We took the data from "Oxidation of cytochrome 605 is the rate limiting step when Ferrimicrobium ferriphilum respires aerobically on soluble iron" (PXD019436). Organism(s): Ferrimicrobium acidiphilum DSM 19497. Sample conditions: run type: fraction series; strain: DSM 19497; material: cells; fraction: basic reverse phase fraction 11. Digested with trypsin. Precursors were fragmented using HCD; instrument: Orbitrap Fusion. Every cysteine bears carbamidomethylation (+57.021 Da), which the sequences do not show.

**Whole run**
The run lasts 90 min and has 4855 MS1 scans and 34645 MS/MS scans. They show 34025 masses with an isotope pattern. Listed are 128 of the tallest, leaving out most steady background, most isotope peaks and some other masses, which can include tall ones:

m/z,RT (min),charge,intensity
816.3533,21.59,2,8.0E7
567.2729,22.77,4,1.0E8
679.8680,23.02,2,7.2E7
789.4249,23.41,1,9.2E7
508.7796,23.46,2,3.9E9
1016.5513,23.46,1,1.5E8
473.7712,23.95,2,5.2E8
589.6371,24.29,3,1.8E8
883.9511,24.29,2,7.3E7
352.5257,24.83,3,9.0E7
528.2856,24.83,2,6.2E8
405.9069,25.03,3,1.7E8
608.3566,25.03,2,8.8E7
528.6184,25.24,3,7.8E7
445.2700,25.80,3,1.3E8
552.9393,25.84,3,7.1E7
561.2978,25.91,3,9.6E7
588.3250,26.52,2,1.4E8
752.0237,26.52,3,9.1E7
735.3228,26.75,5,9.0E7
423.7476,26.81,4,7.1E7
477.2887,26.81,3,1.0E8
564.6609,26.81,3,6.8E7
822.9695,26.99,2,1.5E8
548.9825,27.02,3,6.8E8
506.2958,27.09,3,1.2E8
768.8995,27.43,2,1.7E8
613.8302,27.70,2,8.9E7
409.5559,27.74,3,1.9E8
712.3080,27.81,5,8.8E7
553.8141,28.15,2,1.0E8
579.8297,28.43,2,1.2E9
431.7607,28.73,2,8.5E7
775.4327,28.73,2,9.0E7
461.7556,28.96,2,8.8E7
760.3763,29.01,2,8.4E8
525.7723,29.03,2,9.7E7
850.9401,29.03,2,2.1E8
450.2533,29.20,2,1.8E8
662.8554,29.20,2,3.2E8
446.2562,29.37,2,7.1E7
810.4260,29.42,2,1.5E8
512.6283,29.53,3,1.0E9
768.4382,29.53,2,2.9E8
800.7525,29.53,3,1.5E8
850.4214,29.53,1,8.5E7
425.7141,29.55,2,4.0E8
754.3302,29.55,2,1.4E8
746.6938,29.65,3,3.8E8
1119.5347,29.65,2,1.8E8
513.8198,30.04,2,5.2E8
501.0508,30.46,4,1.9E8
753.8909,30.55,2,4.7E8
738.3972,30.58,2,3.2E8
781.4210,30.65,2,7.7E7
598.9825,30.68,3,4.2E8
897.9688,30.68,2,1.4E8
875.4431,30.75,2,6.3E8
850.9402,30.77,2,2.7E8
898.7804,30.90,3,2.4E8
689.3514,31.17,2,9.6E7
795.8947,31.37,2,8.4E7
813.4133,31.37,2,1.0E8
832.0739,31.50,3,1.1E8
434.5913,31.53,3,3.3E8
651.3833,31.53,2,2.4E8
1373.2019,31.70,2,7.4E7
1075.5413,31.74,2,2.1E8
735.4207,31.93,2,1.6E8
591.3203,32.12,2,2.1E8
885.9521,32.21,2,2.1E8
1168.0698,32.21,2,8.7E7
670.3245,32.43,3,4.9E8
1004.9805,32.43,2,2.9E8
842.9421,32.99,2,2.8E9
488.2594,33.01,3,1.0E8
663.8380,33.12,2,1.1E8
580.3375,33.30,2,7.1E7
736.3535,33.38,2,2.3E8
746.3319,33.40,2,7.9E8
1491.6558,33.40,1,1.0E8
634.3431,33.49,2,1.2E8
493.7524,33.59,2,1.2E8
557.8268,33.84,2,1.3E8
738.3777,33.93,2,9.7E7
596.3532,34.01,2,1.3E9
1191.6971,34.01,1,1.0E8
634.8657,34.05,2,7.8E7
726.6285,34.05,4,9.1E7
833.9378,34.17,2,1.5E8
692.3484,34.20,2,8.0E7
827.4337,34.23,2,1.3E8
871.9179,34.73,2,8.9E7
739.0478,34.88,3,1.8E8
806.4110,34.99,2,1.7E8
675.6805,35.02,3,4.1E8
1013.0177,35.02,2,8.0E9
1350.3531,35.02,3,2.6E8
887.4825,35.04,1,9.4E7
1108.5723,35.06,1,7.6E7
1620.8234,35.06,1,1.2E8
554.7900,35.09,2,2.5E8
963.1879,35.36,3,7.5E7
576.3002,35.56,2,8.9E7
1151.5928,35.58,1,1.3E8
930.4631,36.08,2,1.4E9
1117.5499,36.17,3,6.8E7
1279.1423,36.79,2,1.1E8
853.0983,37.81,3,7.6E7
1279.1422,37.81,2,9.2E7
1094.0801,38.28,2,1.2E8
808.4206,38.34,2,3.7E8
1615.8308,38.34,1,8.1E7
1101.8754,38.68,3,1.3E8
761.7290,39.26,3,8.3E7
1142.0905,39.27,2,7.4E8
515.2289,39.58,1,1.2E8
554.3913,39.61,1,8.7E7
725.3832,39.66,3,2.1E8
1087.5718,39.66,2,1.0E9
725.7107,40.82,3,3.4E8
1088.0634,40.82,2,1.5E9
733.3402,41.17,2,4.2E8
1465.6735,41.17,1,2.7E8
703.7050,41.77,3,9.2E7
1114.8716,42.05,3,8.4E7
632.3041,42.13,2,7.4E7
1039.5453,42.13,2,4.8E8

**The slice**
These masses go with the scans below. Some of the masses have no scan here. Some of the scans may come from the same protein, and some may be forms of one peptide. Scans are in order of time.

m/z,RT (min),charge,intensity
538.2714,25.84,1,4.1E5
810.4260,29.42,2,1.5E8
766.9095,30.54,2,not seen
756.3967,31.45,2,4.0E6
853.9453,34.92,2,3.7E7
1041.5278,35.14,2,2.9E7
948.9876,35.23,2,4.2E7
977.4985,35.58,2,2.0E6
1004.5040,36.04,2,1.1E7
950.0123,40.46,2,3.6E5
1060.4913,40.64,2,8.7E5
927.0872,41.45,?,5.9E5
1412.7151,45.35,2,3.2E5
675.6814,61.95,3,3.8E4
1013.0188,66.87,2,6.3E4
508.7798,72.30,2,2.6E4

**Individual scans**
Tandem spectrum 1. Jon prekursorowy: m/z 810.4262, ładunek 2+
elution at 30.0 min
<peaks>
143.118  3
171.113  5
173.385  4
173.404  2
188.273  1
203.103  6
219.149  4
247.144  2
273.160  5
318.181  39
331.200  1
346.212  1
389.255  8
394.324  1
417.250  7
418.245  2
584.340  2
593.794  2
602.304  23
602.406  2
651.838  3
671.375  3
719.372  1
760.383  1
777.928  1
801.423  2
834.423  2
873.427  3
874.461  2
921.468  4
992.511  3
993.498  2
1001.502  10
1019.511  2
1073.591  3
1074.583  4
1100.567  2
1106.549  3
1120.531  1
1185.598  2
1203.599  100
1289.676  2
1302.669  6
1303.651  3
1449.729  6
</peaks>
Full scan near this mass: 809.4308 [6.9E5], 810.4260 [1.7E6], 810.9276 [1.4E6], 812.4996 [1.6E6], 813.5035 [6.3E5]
Top hit: AVFVPNASYSGPVKPS (confident)
Source protein: Periplasmic oligopeptide-binding protein (oppA, A0A0D8FXN5)
Matched peaks:
- 203.103: y2
- 331.200: y3
- 584.340: y6
- 671.375: y7
- 921.468: y9
- 992.511: y10
- 1106.549: y11
- 1203.599: y12
- 602.304: y12++
- 1302.669: y13
- 651.838: y13++
- 1449.729: y14
- 171.113: b2
- 318.181: b3
- 417.250: b4
- 1185.598: y12-H2O
- 593.794: y12-NH3++
- 143.118: a2
- 389.255: a4
- 801.423: precursor-H2O++
- 219.149: internal VF-CO
- 247.144: internal VF
- 346.212: internal VFV

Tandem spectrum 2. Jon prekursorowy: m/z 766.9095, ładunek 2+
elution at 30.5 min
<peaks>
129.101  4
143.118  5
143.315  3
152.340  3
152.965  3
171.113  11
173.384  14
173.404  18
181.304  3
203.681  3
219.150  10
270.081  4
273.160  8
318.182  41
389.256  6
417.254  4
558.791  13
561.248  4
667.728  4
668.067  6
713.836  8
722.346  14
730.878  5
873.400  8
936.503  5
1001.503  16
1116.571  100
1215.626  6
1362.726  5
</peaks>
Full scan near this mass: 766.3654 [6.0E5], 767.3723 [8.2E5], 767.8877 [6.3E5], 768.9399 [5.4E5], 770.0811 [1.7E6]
Compared with scan 1, the neutral mass is about 87.03 Da lighter. The peaks in common include scan 1's b2, b3 and b4. Moved by the same mass, divided by the ion's charge: scan 1's y12 to 1116.571 (y11 here), y12++ to 558.791 (y11++ here), y13 to 1215.626 (y12 here).
Top hit: AVFVPNASYSGPVKP (tentative)
Source protein: Periplasmic oligopeptide-binding protein (oppA, A0A0D8FXN5), if the peptide is right
Matched peaks:
- 1116.571: y11
- 558.791: y11++
- 1215.626: y12
- 1362.726: y13
- 171.113: b2
- 318.182: b3
- 417.254: b4
- 1001.503: y10-H2O
- 143.118: a2
- 389.256: a4

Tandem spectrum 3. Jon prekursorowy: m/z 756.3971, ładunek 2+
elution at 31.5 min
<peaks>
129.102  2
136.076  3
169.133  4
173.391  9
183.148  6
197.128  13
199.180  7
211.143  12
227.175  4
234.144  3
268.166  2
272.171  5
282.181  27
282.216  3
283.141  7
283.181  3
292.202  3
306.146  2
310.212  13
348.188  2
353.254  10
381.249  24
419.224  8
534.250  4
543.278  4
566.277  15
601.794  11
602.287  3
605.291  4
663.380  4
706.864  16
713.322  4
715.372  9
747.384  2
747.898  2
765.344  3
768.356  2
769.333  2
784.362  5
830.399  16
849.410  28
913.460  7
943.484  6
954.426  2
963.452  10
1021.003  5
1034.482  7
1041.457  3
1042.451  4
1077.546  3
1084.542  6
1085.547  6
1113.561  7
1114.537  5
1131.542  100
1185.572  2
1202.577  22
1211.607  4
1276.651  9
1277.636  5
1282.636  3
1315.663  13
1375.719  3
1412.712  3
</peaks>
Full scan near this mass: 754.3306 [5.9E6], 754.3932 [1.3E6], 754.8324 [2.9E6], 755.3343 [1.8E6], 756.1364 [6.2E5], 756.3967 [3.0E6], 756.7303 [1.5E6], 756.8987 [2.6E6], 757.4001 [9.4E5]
Top hit: VPLAPANPFADANSK (confident)
Source protein: Periplasmic oligopeptide-binding protein (oppA, A0A0D8FXN5)
Matched peaks:
- 234.144: y2
- 348.188: y3
- 419.224: y4
- 534.250: y5
- 605.291: y6
- 849.410: y8
- 963.452: y9
- 1034.482: y10
- 1131.542: y11
- 566.277: y11++
- 1202.577: y12
- 601.794: y12++
- 1315.663: y13
- 1412.712: y14
- 706.864: y14++
- 197.128: b2
- 310.212: b3
- 381.249: b4
- 663.380: b7
- 129.102: y1-H2O
- 292.202: b3-H2O
- 169.133: a2
- 282.216: a3
- 353.254: a4
- 747.384: precursor-H2O++
- 183.148: internal PL-CO
- 211.143: internal PL
- 282.181: internal PLA
- 283.141: internal PAN

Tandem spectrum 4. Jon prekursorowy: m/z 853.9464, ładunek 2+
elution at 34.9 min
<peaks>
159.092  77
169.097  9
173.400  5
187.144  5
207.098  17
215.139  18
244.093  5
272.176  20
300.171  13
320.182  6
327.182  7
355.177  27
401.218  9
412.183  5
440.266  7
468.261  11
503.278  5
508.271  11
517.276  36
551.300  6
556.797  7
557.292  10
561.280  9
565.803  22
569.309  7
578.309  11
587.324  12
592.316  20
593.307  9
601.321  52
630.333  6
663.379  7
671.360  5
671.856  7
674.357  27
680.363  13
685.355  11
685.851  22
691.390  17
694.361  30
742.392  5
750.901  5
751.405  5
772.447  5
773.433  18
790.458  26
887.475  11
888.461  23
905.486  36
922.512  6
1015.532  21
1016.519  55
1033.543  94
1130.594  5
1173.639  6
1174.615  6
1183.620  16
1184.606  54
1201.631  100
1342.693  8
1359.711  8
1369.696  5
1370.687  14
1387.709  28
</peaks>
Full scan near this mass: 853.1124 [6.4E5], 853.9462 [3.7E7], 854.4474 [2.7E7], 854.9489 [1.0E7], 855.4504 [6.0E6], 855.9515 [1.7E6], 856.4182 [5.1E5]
Top hit: QALQHLVDQPAWITS (confident)
Source protein: Periplasmic oligopeptide-binding protein (oppA, A0A0D8FXN5)
Matched peaks:
- 207.098: y2
- 320.182: y3
- 674.357: y6
- 578.309: b5
- 691.390: b6
- 790.458: b7
- 905.486: b8
- 1033.543: b9
- 517.276: b9++
- 1130.594: b10
- 565.803: b10++
- 1201.631: b11
- 601.321: b11++
- 1387.709: b12
- 694.361: b12++
- 750.901: b13++
- 561.280: b5-NH3
- 772.447: b7-H2O
- 773.433: b7-NH3
- 887.475: b8-H2O
- 888.461: b8-NH3
- 1015.532: b9-H2O
- 508.271: b9-H2O++
- 556.797: b10-H2O++
- 557.292: b10-NH3++
- 1183.620: b11-H2O
- 1184.606: b11-NH3
- 592.316: b11-H2O++
- 1369.696: b12-H2O
- 1370.687: b12-NH3
- 685.355: b12-H2O++
- 685.851: b12-NH3++
- 742.392: b13-NH3++
- 1173.639: a11
- 1359.711: a12
- 169.097: internal PA
- 187.144: internal IT-CO
- 215.139: internal IT
- 244.093: internal DQ
- 272.176: internal WI-CO
- 300.171: internal WI
- 355.177: internal PAW
- 401.218: internal WIT
- 412.183: internal DQPA
- 468.261: internal PAWI
- 569.309: internal PAWIT
- 159.092: W immonium
- 751.405: b13++ M+1

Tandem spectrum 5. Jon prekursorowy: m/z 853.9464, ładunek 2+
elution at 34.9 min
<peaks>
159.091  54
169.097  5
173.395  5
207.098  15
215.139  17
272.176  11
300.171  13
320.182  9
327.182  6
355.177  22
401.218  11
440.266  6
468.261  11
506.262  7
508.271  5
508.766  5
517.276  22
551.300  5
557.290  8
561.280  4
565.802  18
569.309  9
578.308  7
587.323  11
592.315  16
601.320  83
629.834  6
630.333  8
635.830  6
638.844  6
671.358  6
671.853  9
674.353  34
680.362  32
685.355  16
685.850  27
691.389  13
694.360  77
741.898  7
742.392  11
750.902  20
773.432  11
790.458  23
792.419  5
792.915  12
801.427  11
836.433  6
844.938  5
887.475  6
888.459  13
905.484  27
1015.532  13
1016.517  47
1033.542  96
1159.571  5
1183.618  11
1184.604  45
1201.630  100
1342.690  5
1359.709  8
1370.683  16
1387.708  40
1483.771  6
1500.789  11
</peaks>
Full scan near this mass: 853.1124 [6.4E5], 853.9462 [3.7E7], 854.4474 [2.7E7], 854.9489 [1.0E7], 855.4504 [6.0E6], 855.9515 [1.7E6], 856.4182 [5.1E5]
The same precursor as scan 4 and at about the same time. The peaks in common include scan 4's b11, b11++, b12, b12++, b13++, y2, y3 and y6.
Top hit: QALQHLVDQPAWITS (confident)
Source protein: Periplasmic oligopeptide-binding protein (oppA, A0A0D8FXN5)
Matched peaks:
- 207.098: y2
- 320.182: y3
- 506.262: y4
- 674.353: y6
- 578.308: b5
- 691.389: b6
- 790.458: b7
- 905.484: b8
- 1033.542: b9
- 517.276: b9++
- 565.802: b10++
- 1201.630: b11
- 601.320: b11++
- 1387.708: b12
- 694.360: b12++
- 1500.789: b13
- 750.902: b13++
- 801.427: b14++
- 561.280: b5-NH3
- 773.432: b7-NH3
- 887.475: b8-H2O
- 888.459: b8-NH3
- 1015.532: b9-H2O
- 508.271: b9-H2O++
- 508.766: b9-NH3++
- 557.290: b10-NH3++
- 1183.618: b11-H2O
- 1184.604: b11-NH3
- 592.315: b11-H2O++
- 1370.683: b12-NH3
- 685.355: b12-H2O++
- 685.850: b12-NH3++
- 1483.771: b13-NH3
- 741.898: b13-H2O++
- 742.392: b13-NH3++
- 792.419: b14-H2O++
- 792.915: b14-NH3++
- 1359.709: a12
- 844.938: precursor-H2O++
- 169.097: internal PA
- 215.139: internal IT
- 272.176: internal WI-CO
- 300.171: internal WI
- 355.177: internal PAW
- 401.218: internal WIT
- 468.261: internal PAWI
- 569.309: internal PAWIT
- 159.091: W immonium

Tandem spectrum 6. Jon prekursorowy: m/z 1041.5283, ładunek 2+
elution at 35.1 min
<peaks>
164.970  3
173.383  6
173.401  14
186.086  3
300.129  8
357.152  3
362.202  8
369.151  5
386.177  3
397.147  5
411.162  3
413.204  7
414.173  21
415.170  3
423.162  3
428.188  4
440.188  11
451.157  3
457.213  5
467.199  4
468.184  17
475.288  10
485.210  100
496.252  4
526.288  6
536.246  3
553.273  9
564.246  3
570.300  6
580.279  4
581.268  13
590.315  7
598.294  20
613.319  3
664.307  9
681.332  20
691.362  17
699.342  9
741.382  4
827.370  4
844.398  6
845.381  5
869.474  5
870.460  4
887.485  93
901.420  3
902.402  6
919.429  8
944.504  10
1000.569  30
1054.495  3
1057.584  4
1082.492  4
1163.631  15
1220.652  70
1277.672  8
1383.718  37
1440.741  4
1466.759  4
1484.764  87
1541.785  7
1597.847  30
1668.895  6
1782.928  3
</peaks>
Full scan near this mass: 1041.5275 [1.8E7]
Top hit: no peptide assigned

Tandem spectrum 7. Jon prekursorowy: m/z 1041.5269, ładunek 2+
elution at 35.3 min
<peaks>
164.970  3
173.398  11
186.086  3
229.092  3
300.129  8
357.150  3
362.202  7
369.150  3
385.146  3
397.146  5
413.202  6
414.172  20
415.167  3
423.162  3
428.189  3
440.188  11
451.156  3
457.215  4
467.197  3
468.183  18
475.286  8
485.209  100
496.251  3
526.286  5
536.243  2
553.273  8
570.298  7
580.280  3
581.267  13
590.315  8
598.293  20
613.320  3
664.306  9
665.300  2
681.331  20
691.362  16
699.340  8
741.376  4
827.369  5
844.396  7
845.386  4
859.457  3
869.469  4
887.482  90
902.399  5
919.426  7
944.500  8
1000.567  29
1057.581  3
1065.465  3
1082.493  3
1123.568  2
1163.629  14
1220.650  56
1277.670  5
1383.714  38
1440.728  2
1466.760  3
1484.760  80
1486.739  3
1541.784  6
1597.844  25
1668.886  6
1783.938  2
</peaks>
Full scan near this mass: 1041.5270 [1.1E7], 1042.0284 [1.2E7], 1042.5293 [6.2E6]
Top hit: unidentified

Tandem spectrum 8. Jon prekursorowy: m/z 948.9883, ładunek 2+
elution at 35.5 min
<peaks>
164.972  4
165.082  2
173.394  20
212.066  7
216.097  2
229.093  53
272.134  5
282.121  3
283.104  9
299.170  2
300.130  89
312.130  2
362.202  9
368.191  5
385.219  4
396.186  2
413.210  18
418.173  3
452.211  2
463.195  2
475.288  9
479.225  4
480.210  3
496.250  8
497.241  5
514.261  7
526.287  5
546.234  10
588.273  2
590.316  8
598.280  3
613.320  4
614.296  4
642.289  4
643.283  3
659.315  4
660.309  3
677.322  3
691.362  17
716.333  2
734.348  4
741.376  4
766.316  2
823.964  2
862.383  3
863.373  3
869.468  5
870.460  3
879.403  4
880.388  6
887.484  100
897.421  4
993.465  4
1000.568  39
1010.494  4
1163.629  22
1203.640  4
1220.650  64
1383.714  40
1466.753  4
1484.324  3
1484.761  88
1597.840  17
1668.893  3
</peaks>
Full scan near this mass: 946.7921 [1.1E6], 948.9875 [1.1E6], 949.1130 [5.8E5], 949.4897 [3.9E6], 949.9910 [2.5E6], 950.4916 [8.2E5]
Top hit: NNAITYGYLPVTDLSQK (confident)
Source protein: Periplasmic oligopeptide-binding protein (oppA, A0A0D8FXN5)
Matched peaks:
- 362.202: y3
- 475.288: y4
- 590.316: y5
- 691.362: y6
- 887.484: y8
- 1000.568: y9
- 1163.629: y10
- 1220.650: y11
- 1383.714: y12
- 1484.761: y13
- 1597.840: y14
- 1668.893: y15
- 229.093: b2
- 300.130: b3
- 413.210: b4
- 514.261: b5
- 677.322: b6
- 734.348: b7
- 897.421: b8
- 1010.494: b9
- 869.468: y8-H2O
- 870.460: y8-NH3
- 1203.640: y11-NH3
- 1466.753: y13-H2O
- 212.066: b2-NH3
- 282.121: b3-H2O
- 283.104: b3-NH3
- 396.186: b4-NH3
- 496.250: b5-H2O
- 497.241: b5-NH3
- 659.315: b6-H2O
- 716.333: b7-H2O
- 879.403: b8-H2O
- 880.388: b8-NH3
- 993.465: b9-NH3
- 272.134: a3
- 385.219: a4
- 216.097: internal SQ
- 299.170: internal NAI
- 526.287: internal PVTDL
- 613.320: internal PVTDLS

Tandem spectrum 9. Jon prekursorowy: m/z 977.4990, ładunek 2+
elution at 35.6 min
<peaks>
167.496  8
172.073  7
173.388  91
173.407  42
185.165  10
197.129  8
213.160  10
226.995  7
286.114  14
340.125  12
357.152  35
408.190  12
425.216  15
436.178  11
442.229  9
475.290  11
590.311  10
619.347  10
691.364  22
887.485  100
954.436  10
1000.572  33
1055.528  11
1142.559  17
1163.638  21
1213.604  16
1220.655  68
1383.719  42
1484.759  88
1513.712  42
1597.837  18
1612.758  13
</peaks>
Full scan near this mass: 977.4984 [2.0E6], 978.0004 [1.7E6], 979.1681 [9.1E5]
Relative to scan 8, this peptide measures about 57.02 Da heavier. Recurring here: that scan's y6, y8, y9, y10, y11, y12, y13 and y14. Shifted by that mass: that scan's b2 to 286.114 (b3 here), b3 to 357.152 (b4 here), b8 to 954.436 (b9 here).
Top hit: GNNAITYGYLPVTDLSQK (confident)
Source protein: Periplasmic oligopeptide-binding protein (oppA, A0A0D8FXN5)
Matched peaks:
- 475.290: y4
- 590.311: y5
- 691.364: y6
- 887.485: y8
- 1000.572: y9
- 1163.638: y10
- 1220.655: y11
- 1383.719: y12
- 1484.759: y13
- 1597.837: y14
- 172.073: b2
- 286.114: b3
- 357.152: b4
- 954.436: b9
- 340.125: b4-NH3
- 197.129: internal PV

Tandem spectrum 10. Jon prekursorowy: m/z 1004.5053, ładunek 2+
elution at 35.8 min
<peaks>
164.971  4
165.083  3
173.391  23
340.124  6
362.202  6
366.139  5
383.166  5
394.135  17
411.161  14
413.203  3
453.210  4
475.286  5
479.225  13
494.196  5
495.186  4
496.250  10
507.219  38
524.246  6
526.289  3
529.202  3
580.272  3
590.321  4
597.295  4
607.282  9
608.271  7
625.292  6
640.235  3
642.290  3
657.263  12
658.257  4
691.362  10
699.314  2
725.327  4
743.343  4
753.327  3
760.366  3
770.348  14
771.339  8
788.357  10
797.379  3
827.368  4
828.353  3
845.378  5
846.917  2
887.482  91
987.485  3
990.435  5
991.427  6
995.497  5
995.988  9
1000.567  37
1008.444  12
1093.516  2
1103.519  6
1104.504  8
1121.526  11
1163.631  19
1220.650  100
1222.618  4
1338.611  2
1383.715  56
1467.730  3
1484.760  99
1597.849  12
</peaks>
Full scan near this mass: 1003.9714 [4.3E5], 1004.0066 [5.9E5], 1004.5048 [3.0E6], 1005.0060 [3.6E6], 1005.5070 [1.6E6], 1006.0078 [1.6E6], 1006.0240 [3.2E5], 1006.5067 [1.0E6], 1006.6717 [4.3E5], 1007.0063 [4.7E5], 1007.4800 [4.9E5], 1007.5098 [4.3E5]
Top hit: AGN[-17.0265]NAITYGYLPVTDLSQK (doubtful); alternatively AGNN[-17.0265]AITYGYLPVTDLSQK (doubtful)
Source protein: Periplasmic oligopeptide-binding protein (oppA, A0A0D8FXN5), if the peptide is right
Matched peaks (best match):
- 362.202: y3
- 475.286: y4
- 691.362: y6
- 887.482: y8
- 1000.567: y9
- 1163.631: y10
- 1220.650: y11
- 1383.715: y12
- 1484.760: y13
- 1597.849: y14
- 340.124: b4
- 411.161: b5
- 524.246: b6
- 625.292: b7
- 788.357: b8
- 845.378: b9
- 1008.444: b10
- 1121.526: b11
- 1467.730: y13-NH3
- 394.135: b5-NH3
- 507.219: b6-NH3
- 607.282: b7-H2O
- 608.271: b7-NH3
- 770.348: b8-H2O
- 827.368: b9-H2O
- 828.353: b9-NH3
- 990.435: b10-H2O
- 1103.519: b11-H2O
- 1104.504: b11-NH3
- 383.166: a5
- 496.250: a6
- 597.295: a7
- 760.366: a8
- 995.497: precursor-H2O++
- 995.988: precursor-NH3++
- 413.203: internal PVTD
- 526.289: internal PVTDL

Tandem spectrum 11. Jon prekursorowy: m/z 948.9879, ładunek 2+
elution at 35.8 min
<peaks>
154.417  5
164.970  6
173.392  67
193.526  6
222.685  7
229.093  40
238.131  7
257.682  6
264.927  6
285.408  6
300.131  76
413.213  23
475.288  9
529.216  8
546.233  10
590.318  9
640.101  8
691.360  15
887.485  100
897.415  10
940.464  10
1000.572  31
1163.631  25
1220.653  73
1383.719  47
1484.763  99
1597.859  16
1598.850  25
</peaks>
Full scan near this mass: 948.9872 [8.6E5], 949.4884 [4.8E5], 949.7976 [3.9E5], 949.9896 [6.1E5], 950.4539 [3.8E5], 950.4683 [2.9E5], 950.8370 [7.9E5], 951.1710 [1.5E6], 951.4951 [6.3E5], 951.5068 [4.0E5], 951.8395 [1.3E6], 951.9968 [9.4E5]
The same precursor as scan 8 and at about the same time. The peaks in common include that scan's y6, y8, y9, y10, y11, y12, y13 and y14.
Top hit: NNAITYGYLPVTDLSQK (confident)
Source protein: Periplasmic oligopeptide-binding protein (oppA, A0A0D8FXN5)
Matched peaks:
- 475.288: y4
- 590.318: y5
- 691.360: y6
- 887.485: y8
- 1000.572: y9
- 1163.631: y10
- 1220.653: y11
- 1383.719: y12
- 1484.763: y13
- 1597.859: y14
- 229.093: b2
- 300.131: b3
- 413.213: b4
- 897.415: b8
- 1598.850: y14 M+1

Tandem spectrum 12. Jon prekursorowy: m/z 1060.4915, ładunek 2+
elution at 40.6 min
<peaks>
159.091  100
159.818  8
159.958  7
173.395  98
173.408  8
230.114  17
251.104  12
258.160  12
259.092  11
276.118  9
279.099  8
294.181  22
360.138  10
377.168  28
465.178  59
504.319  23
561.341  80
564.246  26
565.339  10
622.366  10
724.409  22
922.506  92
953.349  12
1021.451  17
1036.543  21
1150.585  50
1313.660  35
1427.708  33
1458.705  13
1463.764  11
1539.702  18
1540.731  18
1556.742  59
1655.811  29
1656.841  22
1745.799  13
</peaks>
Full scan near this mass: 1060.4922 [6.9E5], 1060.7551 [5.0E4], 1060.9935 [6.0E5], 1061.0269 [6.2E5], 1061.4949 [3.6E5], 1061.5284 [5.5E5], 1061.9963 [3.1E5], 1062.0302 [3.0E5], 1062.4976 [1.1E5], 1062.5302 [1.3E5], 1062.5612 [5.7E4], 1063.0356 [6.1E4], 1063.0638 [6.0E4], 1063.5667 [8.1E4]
Top hit: DYWVENYNNPTYGPLFK (confident)
Source protein: Periplasmic oligopeptide-binding protein (oppA, A0A0D8FXN5)
Matched peaks:
- 294.181: y2
- 504.319: y4
- 561.341: y5
- 724.409: y6
- 922.506: y8
- 1036.543: y9
- 1150.585: y10
- 1313.660: y11
- 1427.708: y12
- 1556.742: y13
- 1655.811: y14
- 279.099: b2
- 465.178: b3
- 564.246: b4
- 1539.702: y13-NH3
- 251.104: a2
- 159.091: W immonium

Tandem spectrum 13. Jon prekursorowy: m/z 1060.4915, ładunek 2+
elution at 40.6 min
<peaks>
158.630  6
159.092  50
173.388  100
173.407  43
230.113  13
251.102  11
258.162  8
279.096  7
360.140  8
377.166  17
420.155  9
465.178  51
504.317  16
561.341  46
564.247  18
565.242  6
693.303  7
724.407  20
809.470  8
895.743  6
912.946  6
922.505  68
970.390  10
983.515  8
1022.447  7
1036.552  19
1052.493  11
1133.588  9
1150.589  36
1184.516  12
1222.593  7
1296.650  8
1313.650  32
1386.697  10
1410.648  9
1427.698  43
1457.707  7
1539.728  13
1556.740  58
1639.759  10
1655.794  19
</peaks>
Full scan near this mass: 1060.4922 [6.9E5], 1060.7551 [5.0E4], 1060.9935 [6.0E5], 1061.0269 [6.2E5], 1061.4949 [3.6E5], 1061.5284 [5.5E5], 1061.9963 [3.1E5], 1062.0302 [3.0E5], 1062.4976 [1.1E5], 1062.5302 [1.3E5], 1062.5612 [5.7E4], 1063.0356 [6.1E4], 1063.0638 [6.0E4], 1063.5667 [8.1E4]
The same precursor as scan 12 and at about the same time. Shared peaks include scan 12's y6, y8, y9, y10, y11, y12, y13 and y14.
Top hit: DYWVENYNNPTYGPLFK (confident)
Source protein: Periplasmic oligopeptide-binding protein (oppA, A0A0D8FXN5)
Matched peaks:
- 504.317: y4
- 561.341: y5
- 724.407: y6
- 922.505: y8
- 1036.552: y9
- 1150.589: y10
- 1313.650: y11
- 1427.698: y12
- 1556.740: y13
- 1655.794: y14
- 279.096: b2
- 465.178: b3
- 564.247: b4
- 970.390: b7
- 1539.728: y13-NH3
- 912.946: y15-NH3++
- 251.102: a2
- 159.092: W immonium

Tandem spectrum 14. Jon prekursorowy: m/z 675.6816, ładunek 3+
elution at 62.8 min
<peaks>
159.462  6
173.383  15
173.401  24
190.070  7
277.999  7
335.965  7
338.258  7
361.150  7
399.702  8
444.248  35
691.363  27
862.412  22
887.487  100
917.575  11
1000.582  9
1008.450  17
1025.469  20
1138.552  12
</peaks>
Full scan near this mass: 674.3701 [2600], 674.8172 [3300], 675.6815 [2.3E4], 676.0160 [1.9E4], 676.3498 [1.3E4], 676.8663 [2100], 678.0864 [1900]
Compared with scan 9, this peptide measures about 71.04 Da heavier. Recurring here: that scan's y6, y8 and y9. Moved by the same mass: scan 9's b9 to 1025.469 (b10 here).
Top hit: AGNNAITYGYLPVTDLSQK (tentative)
Source protein: Periplasmic oligopeptide-binding protein (oppA, A0A0D8FXN5), if the peptide is right
Matched peaks:
- 691.363: y6
- 887.487: y8
- 444.248: y8++
- 1000.582: y9
- 862.412: b9
- 1025.469: b10
- 1138.552: b11
- 1008.450: b10-NH3

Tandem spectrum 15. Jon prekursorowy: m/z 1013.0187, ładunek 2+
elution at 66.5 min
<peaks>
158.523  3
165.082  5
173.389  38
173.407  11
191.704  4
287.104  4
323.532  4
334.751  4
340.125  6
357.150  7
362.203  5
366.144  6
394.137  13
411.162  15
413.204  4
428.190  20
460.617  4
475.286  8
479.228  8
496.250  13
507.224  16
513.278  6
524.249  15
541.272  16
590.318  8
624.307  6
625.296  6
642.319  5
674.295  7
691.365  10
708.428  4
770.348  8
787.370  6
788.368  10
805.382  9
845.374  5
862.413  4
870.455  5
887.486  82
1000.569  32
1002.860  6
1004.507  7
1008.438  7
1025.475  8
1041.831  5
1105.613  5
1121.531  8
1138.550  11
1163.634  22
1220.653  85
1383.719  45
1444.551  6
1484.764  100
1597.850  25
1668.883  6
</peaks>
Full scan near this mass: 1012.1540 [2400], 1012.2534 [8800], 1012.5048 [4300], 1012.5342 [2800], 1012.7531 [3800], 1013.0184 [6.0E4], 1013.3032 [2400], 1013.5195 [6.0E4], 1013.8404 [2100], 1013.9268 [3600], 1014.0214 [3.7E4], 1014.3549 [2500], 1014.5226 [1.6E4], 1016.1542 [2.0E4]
Compared with scan 9, this peptide measures about 71.04 Da heavier. The peaks in common include scan 9's y6, y8, y9, y10, y11, y12, y13 and y14. Shifted by that mass: that scan's b3 to 357.150 (b4 here), b4 to 428.190 (b5 here), b9 to 1025.475 (b10 here).
Top hit: AGNNAITYGYLPVTDLSQK (confident)
Source protein: Periplasmic oligopeptide-binding protein (oppA, A0A0D8FXN5)
Matched peaks:
- 362.203: y3
- 475.286: y4
- 590.318: y5
- 691.365: y6
- 887.486: y8
- 1000.569: y9
- 1163.634: y10
- 1220.653: y11
- 1383.719: y12
- 1484.764: y13
- 1597.850: y14
- 1668.883: y15
- 357.150: b4
- 428.190: b5
- 541.272: b6
- 642.319: b7
- 805.382: b8
- 862.413: b9
- 1025.475: b10
- 1138.550: b11
- 870.455: y8-NH3
- 340.125: b4-NH3
- 411.162: b5-NH3
- 524.249: b6-NH3
- 624.307: b7-H2O
- 625.296: b7-NH3
- 787.370: b8-H2O
- 788.368: b8-NH3
- 845.374: b9-NH3
- 1008.438: b10-NH3
- 1121.531: b11-NH3
- 513.278: a6
- 1004.507: precursor-NH3++
- 413.204: internal PVTD

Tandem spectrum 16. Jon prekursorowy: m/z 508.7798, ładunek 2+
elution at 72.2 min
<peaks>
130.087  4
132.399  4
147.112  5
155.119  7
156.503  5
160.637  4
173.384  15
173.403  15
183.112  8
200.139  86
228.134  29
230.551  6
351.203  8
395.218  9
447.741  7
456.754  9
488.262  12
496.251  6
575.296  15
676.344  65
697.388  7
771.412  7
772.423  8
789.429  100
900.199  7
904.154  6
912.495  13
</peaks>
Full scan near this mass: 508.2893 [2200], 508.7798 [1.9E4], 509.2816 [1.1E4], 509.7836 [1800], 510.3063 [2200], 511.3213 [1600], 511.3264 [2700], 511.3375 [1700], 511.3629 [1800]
Top hit: NLLTSHGFK (confident)
Source protein: Periplasmic oligopeptide-binding protein (oppA, A0A0D8FXN5)
Matched peaks:
- 147.112: y1
- 351.203: y3
- 488.262: y4
- 575.296: y5
- 676.344: y6
- 789.429: y7
- 395.218: y7++
- 228.134: b2
- 130.087: y1-NH3
- 771.412: y7-H2O
- 200.139: a2

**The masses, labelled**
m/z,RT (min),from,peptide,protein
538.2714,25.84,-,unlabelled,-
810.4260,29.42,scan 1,AVFVPNASYSGPVKPS,oppA
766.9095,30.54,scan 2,AVFVPNASYSGPVKP (uncertain),"oppA, if the peptide is right"
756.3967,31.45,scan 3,VPLAPANPFADANSK,oppA
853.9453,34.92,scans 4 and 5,QALQHLVDQPAWITS,oppA
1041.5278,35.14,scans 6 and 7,unlabelled,-
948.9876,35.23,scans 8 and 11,NNAITYGYLPVTDLSQK,oppA
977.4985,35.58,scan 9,GNNAITYGYLPVTDLSQK,oppA
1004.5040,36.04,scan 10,AGN[-17.0265]NAITYGYLPVTDLSQK (only a guess),"oppA, if the peptide is right"
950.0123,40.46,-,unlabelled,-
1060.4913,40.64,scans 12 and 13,DYWVENYNNPTYGPLFK,oppA
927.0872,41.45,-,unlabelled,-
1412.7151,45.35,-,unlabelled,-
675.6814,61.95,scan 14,AGNNAITYGYLPVTDLSQK (uncertain),"oppA, if the peptide is right"
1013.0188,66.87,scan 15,AGNNAITYGYLPVTDLSQK,oppA
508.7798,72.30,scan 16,NLLTSHGFK,oppA

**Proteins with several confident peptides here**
- Scans 1, 3, 4, 5, 8, 9, 11, 12, 13, 15 and 16: 8 peptides of Periplasmic oligopeptide-binding protein (oppA, A0A0D8FXN5). These scans cover residues 278-293, 314-332, 351-367, 373-387, 400-414 and 427-435 of its 626 residues. Scans 2, 10 and 14 may belong here too.